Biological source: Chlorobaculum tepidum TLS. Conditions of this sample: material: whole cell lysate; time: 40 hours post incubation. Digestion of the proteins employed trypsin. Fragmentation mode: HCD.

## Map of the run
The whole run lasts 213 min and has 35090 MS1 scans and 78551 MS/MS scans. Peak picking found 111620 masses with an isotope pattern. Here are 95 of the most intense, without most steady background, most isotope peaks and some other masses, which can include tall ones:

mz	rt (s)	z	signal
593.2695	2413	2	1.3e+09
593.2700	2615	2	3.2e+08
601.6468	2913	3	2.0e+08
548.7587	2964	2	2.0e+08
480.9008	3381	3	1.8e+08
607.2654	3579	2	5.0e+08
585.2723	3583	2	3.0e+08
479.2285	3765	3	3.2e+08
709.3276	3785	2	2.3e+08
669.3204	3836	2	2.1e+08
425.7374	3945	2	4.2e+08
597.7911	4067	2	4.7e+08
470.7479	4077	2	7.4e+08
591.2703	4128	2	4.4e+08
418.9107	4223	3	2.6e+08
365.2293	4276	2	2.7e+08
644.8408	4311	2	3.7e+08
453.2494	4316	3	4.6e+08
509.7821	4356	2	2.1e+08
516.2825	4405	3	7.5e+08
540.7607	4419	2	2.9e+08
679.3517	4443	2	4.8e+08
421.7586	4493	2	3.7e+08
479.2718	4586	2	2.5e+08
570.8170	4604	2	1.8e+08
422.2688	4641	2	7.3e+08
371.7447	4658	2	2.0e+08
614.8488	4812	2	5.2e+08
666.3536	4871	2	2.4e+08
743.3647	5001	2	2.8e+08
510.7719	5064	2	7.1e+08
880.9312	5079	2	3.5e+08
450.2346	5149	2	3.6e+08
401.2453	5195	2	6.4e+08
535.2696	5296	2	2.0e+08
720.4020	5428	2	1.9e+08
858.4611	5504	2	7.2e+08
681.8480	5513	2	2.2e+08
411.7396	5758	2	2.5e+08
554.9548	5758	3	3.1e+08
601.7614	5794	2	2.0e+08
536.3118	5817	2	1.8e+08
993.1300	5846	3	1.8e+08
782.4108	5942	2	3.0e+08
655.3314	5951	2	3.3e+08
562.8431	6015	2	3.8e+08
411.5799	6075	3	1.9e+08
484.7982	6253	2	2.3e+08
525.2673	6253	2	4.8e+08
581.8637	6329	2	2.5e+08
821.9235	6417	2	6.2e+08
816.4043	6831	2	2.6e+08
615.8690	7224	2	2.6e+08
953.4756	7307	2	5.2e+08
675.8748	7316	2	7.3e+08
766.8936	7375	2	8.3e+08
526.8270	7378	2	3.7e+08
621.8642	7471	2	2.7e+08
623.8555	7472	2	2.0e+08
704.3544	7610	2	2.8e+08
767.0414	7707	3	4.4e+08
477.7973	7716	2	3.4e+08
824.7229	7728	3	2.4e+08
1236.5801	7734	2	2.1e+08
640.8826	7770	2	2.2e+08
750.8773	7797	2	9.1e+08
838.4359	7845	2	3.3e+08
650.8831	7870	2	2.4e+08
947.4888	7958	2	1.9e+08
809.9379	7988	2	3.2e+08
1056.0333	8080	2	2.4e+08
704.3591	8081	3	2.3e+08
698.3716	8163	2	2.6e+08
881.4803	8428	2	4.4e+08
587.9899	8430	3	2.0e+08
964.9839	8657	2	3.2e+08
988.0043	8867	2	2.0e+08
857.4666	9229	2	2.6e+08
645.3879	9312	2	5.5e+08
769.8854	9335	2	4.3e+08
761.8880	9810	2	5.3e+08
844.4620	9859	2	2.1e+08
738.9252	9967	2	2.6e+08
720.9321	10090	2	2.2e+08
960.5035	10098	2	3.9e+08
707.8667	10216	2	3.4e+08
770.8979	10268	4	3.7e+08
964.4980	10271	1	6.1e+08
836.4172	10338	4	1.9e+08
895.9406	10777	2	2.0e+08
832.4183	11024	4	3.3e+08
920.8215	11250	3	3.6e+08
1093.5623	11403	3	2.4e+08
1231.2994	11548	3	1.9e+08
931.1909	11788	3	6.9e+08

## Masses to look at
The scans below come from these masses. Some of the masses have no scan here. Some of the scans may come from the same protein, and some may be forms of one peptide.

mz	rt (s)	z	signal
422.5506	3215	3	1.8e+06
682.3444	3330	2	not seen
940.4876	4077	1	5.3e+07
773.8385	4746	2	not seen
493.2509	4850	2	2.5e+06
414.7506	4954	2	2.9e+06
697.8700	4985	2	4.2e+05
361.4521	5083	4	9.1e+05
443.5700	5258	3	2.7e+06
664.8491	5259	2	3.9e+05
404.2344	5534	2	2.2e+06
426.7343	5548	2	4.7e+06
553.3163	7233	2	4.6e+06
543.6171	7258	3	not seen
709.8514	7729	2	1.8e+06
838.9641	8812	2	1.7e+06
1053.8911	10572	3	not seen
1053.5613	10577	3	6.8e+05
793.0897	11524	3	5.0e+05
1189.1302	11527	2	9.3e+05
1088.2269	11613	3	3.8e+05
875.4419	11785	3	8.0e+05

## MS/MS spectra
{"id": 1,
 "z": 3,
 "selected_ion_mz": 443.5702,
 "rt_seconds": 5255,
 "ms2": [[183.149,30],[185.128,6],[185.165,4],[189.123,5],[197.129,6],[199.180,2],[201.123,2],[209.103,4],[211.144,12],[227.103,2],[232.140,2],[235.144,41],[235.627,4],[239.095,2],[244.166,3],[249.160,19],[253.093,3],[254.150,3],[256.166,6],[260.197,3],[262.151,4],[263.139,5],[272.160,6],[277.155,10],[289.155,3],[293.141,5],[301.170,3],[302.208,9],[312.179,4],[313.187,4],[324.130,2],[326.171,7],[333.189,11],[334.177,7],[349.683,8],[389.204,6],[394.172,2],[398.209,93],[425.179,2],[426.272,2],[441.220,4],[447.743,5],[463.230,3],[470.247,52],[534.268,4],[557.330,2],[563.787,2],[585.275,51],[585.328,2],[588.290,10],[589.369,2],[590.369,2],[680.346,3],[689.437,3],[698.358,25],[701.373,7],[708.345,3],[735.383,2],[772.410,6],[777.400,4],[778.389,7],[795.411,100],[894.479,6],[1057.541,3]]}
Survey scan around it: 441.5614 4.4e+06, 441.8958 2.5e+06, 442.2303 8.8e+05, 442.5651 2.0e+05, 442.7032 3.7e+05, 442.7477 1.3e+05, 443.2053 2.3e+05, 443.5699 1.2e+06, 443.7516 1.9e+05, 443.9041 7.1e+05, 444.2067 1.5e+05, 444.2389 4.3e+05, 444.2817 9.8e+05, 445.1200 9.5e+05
Candidate sequences:
1. TGIYVPIDHASR (99%)
Marked peaks: 262.15: y2 | 333.19: y3 | 470.25: y4 | 235.63: y4²⁺ | 585.28: y5 | 293.14: y5²⁺ | 698.36: y6 | 349.68: y6²⁺ | 795.41: y7 | 398.21: y7²⁺ | 894.48: y8 | 447.74: y8²⁺ | 1057.54: y9 | 272.16: b3 | 680.35: y6-H2O | 777.40: y7-H2O | 778.39: y7-NH3 | 389.20: y7-H2O²⁺ | 254.15: b3-H2O | 244.17: a3 | 183.15: internal PI-CO | 197.13: internal VP | 209.10: internal HA | 211.14: internal PI | 235.14: internal YV-CO | 249.16: internal IY-CO | 253.09: internal DH | 263.14: internal YV | 277.16: internal IY | 324.13: internal DHA | 326.17: internal PID | 334.18: internal GIY | 463.23: internal PIDH | 534.27: internal PIDHA

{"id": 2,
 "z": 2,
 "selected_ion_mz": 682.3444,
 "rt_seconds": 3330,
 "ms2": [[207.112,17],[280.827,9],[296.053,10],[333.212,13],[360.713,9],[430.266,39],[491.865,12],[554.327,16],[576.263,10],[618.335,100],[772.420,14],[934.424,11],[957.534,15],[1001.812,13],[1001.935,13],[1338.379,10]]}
Candidate sequences:
1. YNEGKNDIPSVK (90%)
Marked peaks: 333.21: y3 | 430.27: y4 | 772.42: y7 | 957.53: y9 | 934.42: b8

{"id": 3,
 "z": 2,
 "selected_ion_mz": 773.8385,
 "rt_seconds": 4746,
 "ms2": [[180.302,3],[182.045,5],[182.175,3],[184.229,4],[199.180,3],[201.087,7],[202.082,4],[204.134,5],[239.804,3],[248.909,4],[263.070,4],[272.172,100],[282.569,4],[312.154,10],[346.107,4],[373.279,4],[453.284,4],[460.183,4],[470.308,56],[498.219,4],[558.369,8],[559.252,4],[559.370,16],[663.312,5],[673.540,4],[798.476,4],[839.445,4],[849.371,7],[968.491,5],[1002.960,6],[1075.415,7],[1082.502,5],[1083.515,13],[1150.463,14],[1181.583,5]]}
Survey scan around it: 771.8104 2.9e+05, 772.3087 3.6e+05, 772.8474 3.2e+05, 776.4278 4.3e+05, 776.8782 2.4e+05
Candidate sequences:
1. AEPVDGEADEFDPR (90%)
Marked peaks: 272.17: y2 | 663.31: y5 | 849.37: y7 | 1150.46: y10 | 201.09: b2 | 312.15: internal PVD | 498.22: internal PVDGE

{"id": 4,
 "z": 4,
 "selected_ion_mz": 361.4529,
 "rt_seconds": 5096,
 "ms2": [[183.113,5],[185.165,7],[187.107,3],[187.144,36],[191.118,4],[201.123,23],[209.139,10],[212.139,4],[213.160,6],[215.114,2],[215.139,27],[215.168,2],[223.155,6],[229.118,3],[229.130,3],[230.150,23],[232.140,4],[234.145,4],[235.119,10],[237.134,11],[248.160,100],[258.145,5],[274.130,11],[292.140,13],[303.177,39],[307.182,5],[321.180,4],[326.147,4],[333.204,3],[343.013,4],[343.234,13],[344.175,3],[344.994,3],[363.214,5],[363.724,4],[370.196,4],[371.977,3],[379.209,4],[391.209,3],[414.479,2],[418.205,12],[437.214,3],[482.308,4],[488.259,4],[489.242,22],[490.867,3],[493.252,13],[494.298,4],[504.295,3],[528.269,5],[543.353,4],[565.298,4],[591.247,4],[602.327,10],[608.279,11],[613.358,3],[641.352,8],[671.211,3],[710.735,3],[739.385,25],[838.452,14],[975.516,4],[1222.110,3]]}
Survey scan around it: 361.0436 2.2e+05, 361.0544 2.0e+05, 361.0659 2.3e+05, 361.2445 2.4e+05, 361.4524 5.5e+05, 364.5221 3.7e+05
Candidate sequences:
1. TVIGPHVHIADGAR (99%)
Marked peaks: 303.18: y3 | 418.21: y4 | 489.24: y5 | 602.33: y6 | 739.39: y7 | 370.20: y7²⁺ | 838.45: y8 | 975.52: y9 | 488.26: y9²⁺ | 565.30: y11²⁺ | 201.12: b2 | 229.13: y2-NH3 | 528.27: y10-NH3²⁺ | 183.11: b2-H2O | 504.30: b10-H2O²⁺ | 292.14: internal GPH | 391.21: internal GPHV | 437.21: internal HIAD

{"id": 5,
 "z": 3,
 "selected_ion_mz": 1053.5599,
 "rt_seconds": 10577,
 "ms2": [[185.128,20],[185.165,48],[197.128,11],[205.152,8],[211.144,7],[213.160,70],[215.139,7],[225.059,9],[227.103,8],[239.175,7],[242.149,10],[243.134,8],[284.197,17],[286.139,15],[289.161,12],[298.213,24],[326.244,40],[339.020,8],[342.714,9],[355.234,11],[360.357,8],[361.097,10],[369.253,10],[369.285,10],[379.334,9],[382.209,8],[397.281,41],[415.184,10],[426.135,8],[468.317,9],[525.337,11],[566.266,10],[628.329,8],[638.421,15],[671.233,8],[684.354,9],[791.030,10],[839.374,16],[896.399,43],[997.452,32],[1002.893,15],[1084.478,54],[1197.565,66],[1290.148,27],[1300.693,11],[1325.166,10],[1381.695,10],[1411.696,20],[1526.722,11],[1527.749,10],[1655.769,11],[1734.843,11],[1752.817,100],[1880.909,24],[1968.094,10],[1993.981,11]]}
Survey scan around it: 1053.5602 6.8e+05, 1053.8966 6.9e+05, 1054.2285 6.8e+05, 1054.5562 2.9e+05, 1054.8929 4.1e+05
Candidate sequences:
1. LVLAIAGLEEGVIKPEDTIISTGSWNYGGR (99%)
Marked peaks: 289.16: y3 | 566.27: y5 | 839.37: y7 | 896.40: y8 | 997.45: y9 | 1084.48: y10 | 1197.57: y11 | 1411.70: y13 | 1526.72: y14 | 1655.77: y15 | 1752.82: y16 | 1880.91: y17 | 1993.98: y18 | 1325.17: y25²⁺ | 1381.70: y26²⁺ | 213.16: b2 | 326.24: b3 | 397.28: b4 | 638.42: b7 | 185.17: a2 | 369.29: a4 | 185.13: internal LA | 197.13: internal TI-H2O | 215.14: internal TI | 227.10: internal PE | 242.15: internal IAG | 243.13: internal LE | 284.20: internal VLA | 286.14: internal EGV | 298.21: internal LAI | 355.23: internal IAGL | 415.18: internal EEGV

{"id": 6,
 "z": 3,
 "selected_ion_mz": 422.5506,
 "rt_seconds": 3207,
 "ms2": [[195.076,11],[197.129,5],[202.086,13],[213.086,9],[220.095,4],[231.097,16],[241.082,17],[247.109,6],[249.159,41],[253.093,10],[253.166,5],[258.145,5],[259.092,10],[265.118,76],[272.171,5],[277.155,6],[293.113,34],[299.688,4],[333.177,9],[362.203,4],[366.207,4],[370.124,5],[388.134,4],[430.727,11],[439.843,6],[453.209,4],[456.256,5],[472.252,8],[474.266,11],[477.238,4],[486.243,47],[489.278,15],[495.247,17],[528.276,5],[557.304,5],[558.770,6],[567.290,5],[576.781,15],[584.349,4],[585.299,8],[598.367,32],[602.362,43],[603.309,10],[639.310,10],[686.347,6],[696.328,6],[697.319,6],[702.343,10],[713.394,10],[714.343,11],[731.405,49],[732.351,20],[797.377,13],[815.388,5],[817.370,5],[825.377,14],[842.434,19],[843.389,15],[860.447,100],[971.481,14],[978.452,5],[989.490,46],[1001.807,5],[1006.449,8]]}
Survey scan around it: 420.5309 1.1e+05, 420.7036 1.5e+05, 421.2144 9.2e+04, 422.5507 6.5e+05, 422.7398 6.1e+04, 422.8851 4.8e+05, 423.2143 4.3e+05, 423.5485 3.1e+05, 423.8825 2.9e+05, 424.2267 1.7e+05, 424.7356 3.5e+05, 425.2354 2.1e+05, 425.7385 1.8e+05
Candidate sequences:
1. IYEEELRGEK (99%)
Marked peaks: 333.18: y3 | 489.28: y4 | 602.36: y5 | 731.41: y6 | 366.21: y6²⁺ | 860.45: y7 | 430.73: y7²⁺ | 989.49: y8 | 495.25: y8²⁺ | 576.78: y9²⁺ | 277.16: b2 | 258.15: y2-H2O | 472.25: y4-NH3 | 584.35: y5-H2O | 713.39: y6-H2O | 842.43: y7-H2O | 971.48: y8-H2O | 486.24: y8-H2O²⁺ | 249.16: a2 | 231.10: internal EE-CO | 241.08: internal EE-H2O | 259.09: internal EE | 265.12: internal YE-CO | 293.11: internal YE | 370.12: internal EEE-H2O | 388.13: internal EEE | 456.26: internal ELRG | 528.28: internal EELR

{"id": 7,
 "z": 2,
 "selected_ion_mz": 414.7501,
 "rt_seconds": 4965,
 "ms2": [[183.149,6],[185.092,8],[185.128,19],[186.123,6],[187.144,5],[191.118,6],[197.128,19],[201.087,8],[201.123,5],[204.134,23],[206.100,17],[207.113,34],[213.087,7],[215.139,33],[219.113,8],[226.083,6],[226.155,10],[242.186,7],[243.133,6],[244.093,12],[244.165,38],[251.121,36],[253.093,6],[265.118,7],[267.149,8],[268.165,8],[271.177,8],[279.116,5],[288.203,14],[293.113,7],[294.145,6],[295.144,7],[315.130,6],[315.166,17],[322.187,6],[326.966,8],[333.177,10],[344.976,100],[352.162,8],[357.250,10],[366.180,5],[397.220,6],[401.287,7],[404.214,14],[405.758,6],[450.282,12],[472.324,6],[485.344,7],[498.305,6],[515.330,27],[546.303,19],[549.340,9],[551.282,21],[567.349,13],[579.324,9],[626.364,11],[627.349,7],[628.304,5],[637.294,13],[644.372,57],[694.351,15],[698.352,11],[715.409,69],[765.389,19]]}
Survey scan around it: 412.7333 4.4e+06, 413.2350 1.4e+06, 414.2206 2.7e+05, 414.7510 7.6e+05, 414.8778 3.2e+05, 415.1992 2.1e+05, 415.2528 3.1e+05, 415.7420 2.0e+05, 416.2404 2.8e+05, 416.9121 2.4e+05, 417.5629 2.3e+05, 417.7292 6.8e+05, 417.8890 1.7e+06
Candidate sequences:
1. LAENLLR (99%)
Marked peaks: 288.20: y2 | 401.29: y3 | 515.33: y4 | 644.37: y5 | 715.41: y6 | 185.13: b2 | 271.18: y2-NH3 | 498.31: y4-NH3 | 626.36: y5-H2O | 627.35: y5-NH3 | 315.13: internal AEN
Likely interfering peptide: MFFAEGK, charge 2, m/z 415.20; its peaks: 204.13: y2 | 279.12: b2 | 333.18: y3 | 404.21: y4 | 551.28: y5 | 698.35: y6

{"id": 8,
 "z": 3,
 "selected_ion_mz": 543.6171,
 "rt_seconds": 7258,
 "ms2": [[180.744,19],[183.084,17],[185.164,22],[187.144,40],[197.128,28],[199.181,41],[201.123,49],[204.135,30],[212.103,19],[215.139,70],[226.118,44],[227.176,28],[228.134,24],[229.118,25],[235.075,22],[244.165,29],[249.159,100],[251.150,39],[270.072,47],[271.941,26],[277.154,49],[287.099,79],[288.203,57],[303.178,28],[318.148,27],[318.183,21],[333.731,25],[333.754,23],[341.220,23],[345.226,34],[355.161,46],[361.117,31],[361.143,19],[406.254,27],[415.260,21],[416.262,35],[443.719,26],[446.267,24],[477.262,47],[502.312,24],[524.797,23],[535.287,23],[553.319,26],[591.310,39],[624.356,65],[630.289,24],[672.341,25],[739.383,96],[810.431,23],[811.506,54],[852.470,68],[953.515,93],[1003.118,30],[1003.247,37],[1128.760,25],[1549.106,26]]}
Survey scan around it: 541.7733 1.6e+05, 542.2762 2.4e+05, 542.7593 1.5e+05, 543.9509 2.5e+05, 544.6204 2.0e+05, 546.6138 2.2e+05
Candidate sequences:
1. GNDLYLTIDAHLQR (99%)
Marked peaks: 303.18: y2 | 416.26: y3 | 553.32: y4 | 624.36: y5 | 739.38: y6 | 852.47: y7 | 953.52: y8 | 477.26: y8²⁺ | 287.10: b3 | 524.80: y9-H2O²⁺ | 270.07: b3-NH3

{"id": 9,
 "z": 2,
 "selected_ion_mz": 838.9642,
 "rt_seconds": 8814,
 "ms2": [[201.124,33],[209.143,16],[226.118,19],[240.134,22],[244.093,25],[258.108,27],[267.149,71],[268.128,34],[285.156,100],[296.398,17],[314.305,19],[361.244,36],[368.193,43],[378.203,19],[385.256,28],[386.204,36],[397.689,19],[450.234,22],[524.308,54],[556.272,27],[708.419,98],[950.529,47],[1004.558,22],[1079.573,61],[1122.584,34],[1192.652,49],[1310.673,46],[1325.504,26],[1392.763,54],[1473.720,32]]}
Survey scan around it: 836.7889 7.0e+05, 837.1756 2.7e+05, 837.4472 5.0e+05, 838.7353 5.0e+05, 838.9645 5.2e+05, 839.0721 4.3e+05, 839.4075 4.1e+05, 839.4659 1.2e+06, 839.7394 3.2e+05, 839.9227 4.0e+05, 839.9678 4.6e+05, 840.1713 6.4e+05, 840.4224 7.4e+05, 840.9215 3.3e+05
Candidate sequences:
1. NGITVLENQALYTLK (99%)
Marked peaks: 361.24: y3 | 524.31: y4 | 708.42: y6 | 950.53: y8 | 1079.57: y9 | 1192.65: y10 | 1392.76: y12 | 285.16: b3 | 386.20: b4 | 267.15: b3-H2O | 268.13: b3-NH3 | 368.19: b4-H2O | 201.12: internal TV | 244.09: internal EN | 378.20: internal LYT

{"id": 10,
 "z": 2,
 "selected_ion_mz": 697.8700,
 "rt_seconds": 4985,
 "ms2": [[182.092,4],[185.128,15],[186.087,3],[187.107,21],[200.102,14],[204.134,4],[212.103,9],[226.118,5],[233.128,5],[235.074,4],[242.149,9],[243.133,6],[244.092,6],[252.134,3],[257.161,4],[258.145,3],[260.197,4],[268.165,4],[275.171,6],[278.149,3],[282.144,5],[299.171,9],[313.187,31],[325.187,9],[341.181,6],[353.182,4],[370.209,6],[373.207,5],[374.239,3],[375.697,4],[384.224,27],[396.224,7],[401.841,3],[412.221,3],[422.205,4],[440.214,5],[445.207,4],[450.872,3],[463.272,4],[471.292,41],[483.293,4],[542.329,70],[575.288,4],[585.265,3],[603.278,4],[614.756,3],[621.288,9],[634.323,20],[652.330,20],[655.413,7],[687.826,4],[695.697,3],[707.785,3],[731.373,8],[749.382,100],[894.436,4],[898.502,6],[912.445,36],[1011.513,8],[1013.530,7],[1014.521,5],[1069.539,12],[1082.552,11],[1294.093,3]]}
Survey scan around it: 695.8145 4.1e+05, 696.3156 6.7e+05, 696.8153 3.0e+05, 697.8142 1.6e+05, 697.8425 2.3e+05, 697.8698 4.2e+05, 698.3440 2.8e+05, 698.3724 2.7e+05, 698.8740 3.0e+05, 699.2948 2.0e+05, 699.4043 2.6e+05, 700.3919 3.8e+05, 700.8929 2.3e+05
Candidate sequences:
1. AIQAVYPPGSTYK (99%)
Marked peaks: 652.33: y6 | 749.38: y7 | 912.45: y8 | 1011.51: y9 | 1082.55: y10 | 185.13: b2 | 313.19: b3 | 384.22: b4 | 483.29: b5 | 634.32: y6-H2O | 731.37: y7-H2O | 894.44: y8-H2O | 200.10: internal QA | 242.15: internal IQ | 252.13: internal PPG | 299.17: internal QAV | 440.21: internal PPGST | 603.28: internal PPGSTY

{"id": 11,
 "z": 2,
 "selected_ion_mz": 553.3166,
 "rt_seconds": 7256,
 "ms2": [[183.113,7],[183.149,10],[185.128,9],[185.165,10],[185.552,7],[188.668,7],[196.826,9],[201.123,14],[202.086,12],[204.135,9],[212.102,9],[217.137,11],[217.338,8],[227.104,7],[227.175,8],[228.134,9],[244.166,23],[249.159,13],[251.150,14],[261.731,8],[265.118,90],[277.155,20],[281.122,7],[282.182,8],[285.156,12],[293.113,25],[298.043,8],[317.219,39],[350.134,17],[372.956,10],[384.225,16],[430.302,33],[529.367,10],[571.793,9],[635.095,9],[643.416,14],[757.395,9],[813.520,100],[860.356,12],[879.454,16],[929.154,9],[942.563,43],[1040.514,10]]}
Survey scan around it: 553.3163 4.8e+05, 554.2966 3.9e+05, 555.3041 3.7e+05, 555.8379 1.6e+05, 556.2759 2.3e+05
Candidate sequences:
1. YEGLNVIGLK (99%)
Marked peaks: 317.22: y3 | 430.30: y4 | 529.37: y5 | 643.42: y6 | 813.52: y8 | 942.56: y9 | 293.11: b2 | 350.13: b3 | 265.12: a2 | 228.13: internal LN | 285.16: internal GLN | 384.23: internal GLNV

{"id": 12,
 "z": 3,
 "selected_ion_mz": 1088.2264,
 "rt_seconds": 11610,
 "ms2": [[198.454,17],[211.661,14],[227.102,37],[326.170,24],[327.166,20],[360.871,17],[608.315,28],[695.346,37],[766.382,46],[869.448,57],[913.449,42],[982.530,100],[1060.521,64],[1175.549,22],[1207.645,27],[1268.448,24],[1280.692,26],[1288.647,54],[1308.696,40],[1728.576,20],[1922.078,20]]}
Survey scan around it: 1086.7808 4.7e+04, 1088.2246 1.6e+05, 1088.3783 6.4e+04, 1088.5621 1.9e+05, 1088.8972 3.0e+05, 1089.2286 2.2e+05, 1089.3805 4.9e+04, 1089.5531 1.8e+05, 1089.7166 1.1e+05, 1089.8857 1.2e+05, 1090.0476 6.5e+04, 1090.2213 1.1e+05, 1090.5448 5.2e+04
Candidate sequences:
1. ALEAVRNDLPQTPEVVEILDFFASGVYNR (90%)
Marked peaks: 608.32: y5 | 695.35: y6 | 766.38: y7 | 913.45: y8 | 1060.52: y9 | 1175.55: y10 | 869.45: b8 | 982.53: b9 | 1207.65: b11 | 1308.70: b12 | 1280.69: a12 | 227.10: internal PE | 326.17: internal DLP | 327.17: internal PQT

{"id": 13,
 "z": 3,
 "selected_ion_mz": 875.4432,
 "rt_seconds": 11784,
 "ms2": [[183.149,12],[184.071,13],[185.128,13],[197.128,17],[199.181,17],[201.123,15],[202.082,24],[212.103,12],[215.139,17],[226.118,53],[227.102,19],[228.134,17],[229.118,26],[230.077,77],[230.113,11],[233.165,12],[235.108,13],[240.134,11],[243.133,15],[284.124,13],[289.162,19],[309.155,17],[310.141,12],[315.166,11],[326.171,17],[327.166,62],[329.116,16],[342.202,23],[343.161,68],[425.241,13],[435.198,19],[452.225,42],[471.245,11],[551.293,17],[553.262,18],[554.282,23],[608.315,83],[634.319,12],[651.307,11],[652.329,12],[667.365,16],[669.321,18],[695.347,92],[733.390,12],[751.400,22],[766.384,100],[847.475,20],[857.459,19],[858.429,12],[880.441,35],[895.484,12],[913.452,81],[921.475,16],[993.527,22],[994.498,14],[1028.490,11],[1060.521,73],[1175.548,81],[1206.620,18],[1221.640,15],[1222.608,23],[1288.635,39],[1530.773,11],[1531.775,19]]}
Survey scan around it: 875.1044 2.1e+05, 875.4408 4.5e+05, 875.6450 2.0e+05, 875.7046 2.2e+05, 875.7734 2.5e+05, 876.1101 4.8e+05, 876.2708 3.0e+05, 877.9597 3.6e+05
Candidate sequences:
1. NDLPQTPEVVEILDFFASGVYNR via the M+1 peak (99%)
Marked peaks: 289.16: y2 | 452.23: y3 | 551.29: y4 | 608.32: y5 | 695.35: y6 | 913.45: y8 | 1060.52: y9 | 1175.55: y10 | 1288.64: y11 | 230.08: b2 | 343.16: b3 | 669.32: b6 | 435.20: y3-NH3 | 651.31: b6-H2O | 202.08: a2 | 315.17: a3 | 201.12: internal DL-CO | 212.10: internal QT-H2O | 215.14: internal EI-CO | 226.12: internal PQ | 227.10: internal PE | 229.12: internal DL | 230.11: internal QT | 243.13: internal EI | 309.16: internal PQT-H2O | 326.17: internal DLP | 327.17: internal PQT | 342.20: internal VEI | 425.24: internal PEVV | 471.25: internal EILD | 553.26: internal PQTPE | 554.28: internal PEVVE | 652.33: internal PQTPEV | 667.37: internal PEVVEI

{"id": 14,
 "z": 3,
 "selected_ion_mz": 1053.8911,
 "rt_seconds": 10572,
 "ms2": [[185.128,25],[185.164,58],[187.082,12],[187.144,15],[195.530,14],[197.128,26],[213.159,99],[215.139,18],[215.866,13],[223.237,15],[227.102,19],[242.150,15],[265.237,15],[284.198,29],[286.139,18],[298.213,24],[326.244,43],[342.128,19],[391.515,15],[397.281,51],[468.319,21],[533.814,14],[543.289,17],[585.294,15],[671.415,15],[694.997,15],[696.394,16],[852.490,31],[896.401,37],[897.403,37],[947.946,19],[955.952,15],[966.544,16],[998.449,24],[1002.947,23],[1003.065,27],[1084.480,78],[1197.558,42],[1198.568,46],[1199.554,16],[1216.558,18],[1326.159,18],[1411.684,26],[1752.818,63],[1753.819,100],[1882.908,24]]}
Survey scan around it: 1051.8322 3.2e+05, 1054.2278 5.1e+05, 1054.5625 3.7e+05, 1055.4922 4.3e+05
Candidate sequences:
1. LVLAIAGLEEGVIKPEDTIISTGSWN(deam)YGGR (30%)
Marked peaks: 897.40: y8 | 998.45: y9 | 1198.57: y11 | 1753.82: y16 | 213.16: b2 | 326.24: b3 | 397.28: b4 | 185.16: a2 | 284.20: internal VLA | 298.21: internal LAI

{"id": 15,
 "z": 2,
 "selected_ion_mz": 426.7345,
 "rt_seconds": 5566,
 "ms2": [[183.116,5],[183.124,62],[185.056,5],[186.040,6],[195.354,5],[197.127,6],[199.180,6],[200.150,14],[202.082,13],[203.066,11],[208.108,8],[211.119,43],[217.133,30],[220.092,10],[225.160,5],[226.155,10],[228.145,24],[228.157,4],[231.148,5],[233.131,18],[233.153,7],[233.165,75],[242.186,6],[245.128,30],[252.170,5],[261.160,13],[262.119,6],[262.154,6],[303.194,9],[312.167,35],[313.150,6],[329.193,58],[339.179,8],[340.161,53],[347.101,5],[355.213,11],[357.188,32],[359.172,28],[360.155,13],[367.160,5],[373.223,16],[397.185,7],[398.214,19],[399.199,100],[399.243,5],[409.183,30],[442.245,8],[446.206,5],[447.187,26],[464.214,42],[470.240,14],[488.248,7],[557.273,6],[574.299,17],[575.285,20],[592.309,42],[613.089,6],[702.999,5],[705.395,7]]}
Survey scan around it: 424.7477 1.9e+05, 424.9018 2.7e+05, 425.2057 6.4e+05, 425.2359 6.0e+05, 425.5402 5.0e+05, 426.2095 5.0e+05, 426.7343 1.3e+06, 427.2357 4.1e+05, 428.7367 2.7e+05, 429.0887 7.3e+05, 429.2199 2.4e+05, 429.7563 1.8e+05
Candidate sequences:
1. FLKPFNS (99%)
Marked peaks: 220.09: y2 | 367.16: y3 | 464.21: y4 | 592.31: y5 | 705.40: y6 | 261.16: b2 | 202.08: y2-H2O | 203.07: y2-NH3 | 446.21: y4-H2O | 447.19: y4-NH3 | 574.30: y5-H2O | 575.29: y5-NH3 | 233.17: a2 | 359.17: internal PFN | 373.22: internal KPF

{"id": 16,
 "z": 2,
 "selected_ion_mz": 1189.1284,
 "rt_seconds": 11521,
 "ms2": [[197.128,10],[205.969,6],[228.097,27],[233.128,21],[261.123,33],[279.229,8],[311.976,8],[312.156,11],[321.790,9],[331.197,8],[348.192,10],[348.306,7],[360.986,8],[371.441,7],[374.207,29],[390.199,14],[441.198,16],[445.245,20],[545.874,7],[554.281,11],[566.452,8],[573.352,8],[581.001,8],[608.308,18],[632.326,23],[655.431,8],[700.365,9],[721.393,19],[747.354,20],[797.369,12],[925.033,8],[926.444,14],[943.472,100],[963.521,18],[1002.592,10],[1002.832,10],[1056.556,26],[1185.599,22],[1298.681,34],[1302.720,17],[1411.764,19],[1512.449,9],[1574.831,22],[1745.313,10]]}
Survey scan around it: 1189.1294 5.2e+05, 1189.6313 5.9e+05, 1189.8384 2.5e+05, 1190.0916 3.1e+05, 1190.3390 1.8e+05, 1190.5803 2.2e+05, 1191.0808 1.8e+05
Candidate sequences:
1. ASSIPYLAYLLEIPVDELNEK (90%)
Marked peaks: 390.20: y3 | 632.33: y5 | 747.35: y6 | 943.47: y8 | 1056.56: y9 | 1185.60: y10 | 1298.68: y11 | 1411.76: y12 | 1574.83: y13 | 926.44: y8-NH3 | 228.10: b3-H2O | 197.13: internal PV | 233.13: internal PY-CO | 261.12: internal PY | 312.16: internal PVD | 348.19: internal YLA | 374.21: internal IPY | 441.20: internal PVDE | 445.25: internal PYLA | 554.28: internal PVDEL | 608.31: internal PYLAY | 721.39: internal PYLAYL

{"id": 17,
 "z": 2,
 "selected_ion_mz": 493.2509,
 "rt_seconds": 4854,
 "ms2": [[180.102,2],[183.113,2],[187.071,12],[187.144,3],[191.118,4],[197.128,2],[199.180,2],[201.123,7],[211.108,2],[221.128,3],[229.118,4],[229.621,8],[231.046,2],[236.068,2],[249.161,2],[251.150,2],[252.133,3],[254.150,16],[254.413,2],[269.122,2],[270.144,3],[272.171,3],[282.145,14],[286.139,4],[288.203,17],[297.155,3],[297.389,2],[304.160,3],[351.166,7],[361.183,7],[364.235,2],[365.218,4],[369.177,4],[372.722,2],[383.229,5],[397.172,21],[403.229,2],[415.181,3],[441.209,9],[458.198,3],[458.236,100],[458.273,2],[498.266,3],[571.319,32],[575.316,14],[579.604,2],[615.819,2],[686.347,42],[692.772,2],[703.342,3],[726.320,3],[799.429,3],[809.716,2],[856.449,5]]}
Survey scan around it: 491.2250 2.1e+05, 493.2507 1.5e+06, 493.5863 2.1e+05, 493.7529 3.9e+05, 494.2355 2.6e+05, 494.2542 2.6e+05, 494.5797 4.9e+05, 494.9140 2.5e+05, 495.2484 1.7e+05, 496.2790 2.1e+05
Candidate sequences:
1. EGIDLPGER (99%)
Marked peaks: 304.16: y2 | 361.18: y3 | 458.24: y4 | 229.62: y4²⁺ | 571.32: y5 | 686.35: y6 | 799.43: y7 | 856.45: y8 | 187.07: b2 | 415.18: b4 | 441.21: y4-NH3 | 282.15: b3-H2O | 397.17: b4-H2O | 201.12: internal ID-CO | 229.12: internal ID | 286.14: internal GID

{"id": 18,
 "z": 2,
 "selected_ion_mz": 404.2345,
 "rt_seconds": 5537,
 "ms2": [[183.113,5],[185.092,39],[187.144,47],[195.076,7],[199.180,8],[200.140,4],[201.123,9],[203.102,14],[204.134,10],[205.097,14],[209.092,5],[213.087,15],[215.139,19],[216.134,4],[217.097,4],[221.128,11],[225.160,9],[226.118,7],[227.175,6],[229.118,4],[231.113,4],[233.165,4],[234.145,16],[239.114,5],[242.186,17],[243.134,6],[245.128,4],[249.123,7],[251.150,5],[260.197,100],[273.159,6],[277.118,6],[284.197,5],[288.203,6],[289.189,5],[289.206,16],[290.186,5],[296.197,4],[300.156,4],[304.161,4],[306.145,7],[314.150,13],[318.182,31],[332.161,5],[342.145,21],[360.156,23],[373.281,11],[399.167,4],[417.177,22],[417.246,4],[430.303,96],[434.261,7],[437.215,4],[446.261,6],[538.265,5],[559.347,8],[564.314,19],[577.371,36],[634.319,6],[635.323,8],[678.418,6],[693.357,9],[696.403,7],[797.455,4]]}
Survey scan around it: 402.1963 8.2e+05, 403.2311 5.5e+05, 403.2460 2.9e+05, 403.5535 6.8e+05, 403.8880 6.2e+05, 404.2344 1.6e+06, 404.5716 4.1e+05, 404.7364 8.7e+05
Candidate sequences:
1. ETFGIIK (99%)
Marked peaks: 260.20: y2 | 373.28: y3 | 430.30: y4 | 577.37: y5 | 289.19: y5²⁺ | 678.42: y6 | 242.19: y2-H2O | 213.09: b2-H2O | 360.16: b3-H2O | 417.18: b4-H2O | 203.10: a2 | 284.20: internal GII | 306.15: internal TFG | 318.18: internal FGI

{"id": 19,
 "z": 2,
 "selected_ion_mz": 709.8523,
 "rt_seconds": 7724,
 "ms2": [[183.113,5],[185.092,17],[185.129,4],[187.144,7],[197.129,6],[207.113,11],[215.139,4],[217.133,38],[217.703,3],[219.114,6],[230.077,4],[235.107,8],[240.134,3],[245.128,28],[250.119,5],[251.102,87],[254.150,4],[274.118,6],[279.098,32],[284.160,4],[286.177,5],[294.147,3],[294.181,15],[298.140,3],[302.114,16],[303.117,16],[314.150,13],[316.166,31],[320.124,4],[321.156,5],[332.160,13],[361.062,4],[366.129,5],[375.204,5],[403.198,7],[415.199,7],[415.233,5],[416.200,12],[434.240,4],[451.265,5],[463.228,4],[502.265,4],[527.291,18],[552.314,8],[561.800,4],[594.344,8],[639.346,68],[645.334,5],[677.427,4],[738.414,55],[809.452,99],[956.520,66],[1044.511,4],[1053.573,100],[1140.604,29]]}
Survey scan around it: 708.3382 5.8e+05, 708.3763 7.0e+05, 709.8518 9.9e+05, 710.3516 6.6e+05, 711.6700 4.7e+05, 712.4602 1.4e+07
Candidate sequences:
1. DYSPFAVSTIYR (99%)
Marked peaks: 451.27: y3 | 552.31: y4 | 639.35: y5 | 738.41: y6 | 809.45: y7 | 956.52: y8 | 1053.57: y9 | 527.29: y9²⁺ | 1140.60: y10 | 279.10: b2 | 366.13: b3 | 321.16: y2-NH3 | 434.24: y3-NH3 | 561.80: y10-H2O²⁺ | 251.10: a2 | 185.09: internal SP | 187.14: internal TI-CO | 197.13: internal TI-H2O | 215.14: internal TI | 217.13: internal PF-CO | 219.11: internal FA | 245.13: internal PF | 314.15: internal SPF-H2O | 316.17: internal PFA | 332.16: internal SPF | 403.20: internal SPFA | 415.23: internal PFAV | 502.27: internal PFAVS

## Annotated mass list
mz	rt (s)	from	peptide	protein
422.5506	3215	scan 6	IYEEELRGEK	mrdA
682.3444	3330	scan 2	YNEGKNDIPSVK	mrdA
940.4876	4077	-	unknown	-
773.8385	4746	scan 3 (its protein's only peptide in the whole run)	AEPVDGEADEFDPR	scpA (rests on one peptide)
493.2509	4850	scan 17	EGIDLPGER	mrdA
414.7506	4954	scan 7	LAENLLR	mrdA
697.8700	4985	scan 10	AIQAVYPPGSTYK	mrdA
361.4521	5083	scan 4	TVIGPHVHIADGAR	lpxA
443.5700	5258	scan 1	TGIYVPIDHASR	mrdA
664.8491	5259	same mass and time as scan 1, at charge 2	TGIYVPIDHASR	mrdA
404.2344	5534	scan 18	ETFGIIK	mrdA
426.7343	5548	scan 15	FLKPFNS	lpxA
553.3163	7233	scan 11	YEGLNVIGLK	lpxA
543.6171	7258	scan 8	GNDLYLTIDAHLQR	mrdA
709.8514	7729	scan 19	DYSPFAVSTIYR	mrdA
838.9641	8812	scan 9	NGITVLENQALYTLK	mrdA
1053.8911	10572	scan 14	LVLAIAGLEEGVIKPEDTIISTGSWN(deam)YGGR (only a guess)	mrdA, if the peptide is right
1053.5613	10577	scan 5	LVLAIAGLEEGVIKPEDTIISTGSWNYGGR	mrdA
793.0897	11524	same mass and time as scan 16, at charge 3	ASSIPYLAYLLEIPVDELNEK	mrdA
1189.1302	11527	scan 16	ASSIPYLAYLLEIPVDELNEK	mrdA
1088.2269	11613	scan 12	ALEAVRNDLPQTPEVVEILDFFASGVYNR	lpxA
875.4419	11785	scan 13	NDLPQTPEVVEILDFFASGVYNR via the M+1 peak	lpxA

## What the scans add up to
- Scans 1, 2, 5, 6, 7, 8, 9, 10, 16, 17, 18 and 19: 12 peptides of Penicillin-binding protein 2 (mrdA, Q8KEW6). These scans cover residues 60-74, 82-102, 108-119, 192-201, 218-250, 306-348, 400-408, 476-487 and 494-500 of its 631 residues. Scan 14 may belong here too.
- Scans 4, 11, 12, 13 and 15: 5 peptides of Acyl-[acyl-carrier-protein]--UDP-N-acetylglucosamine O-acyltransferase (lpxA, Q8KAZ0). These scans cover residues 38-51, 190-199, 228-256 and 258-264 of its 264 residues.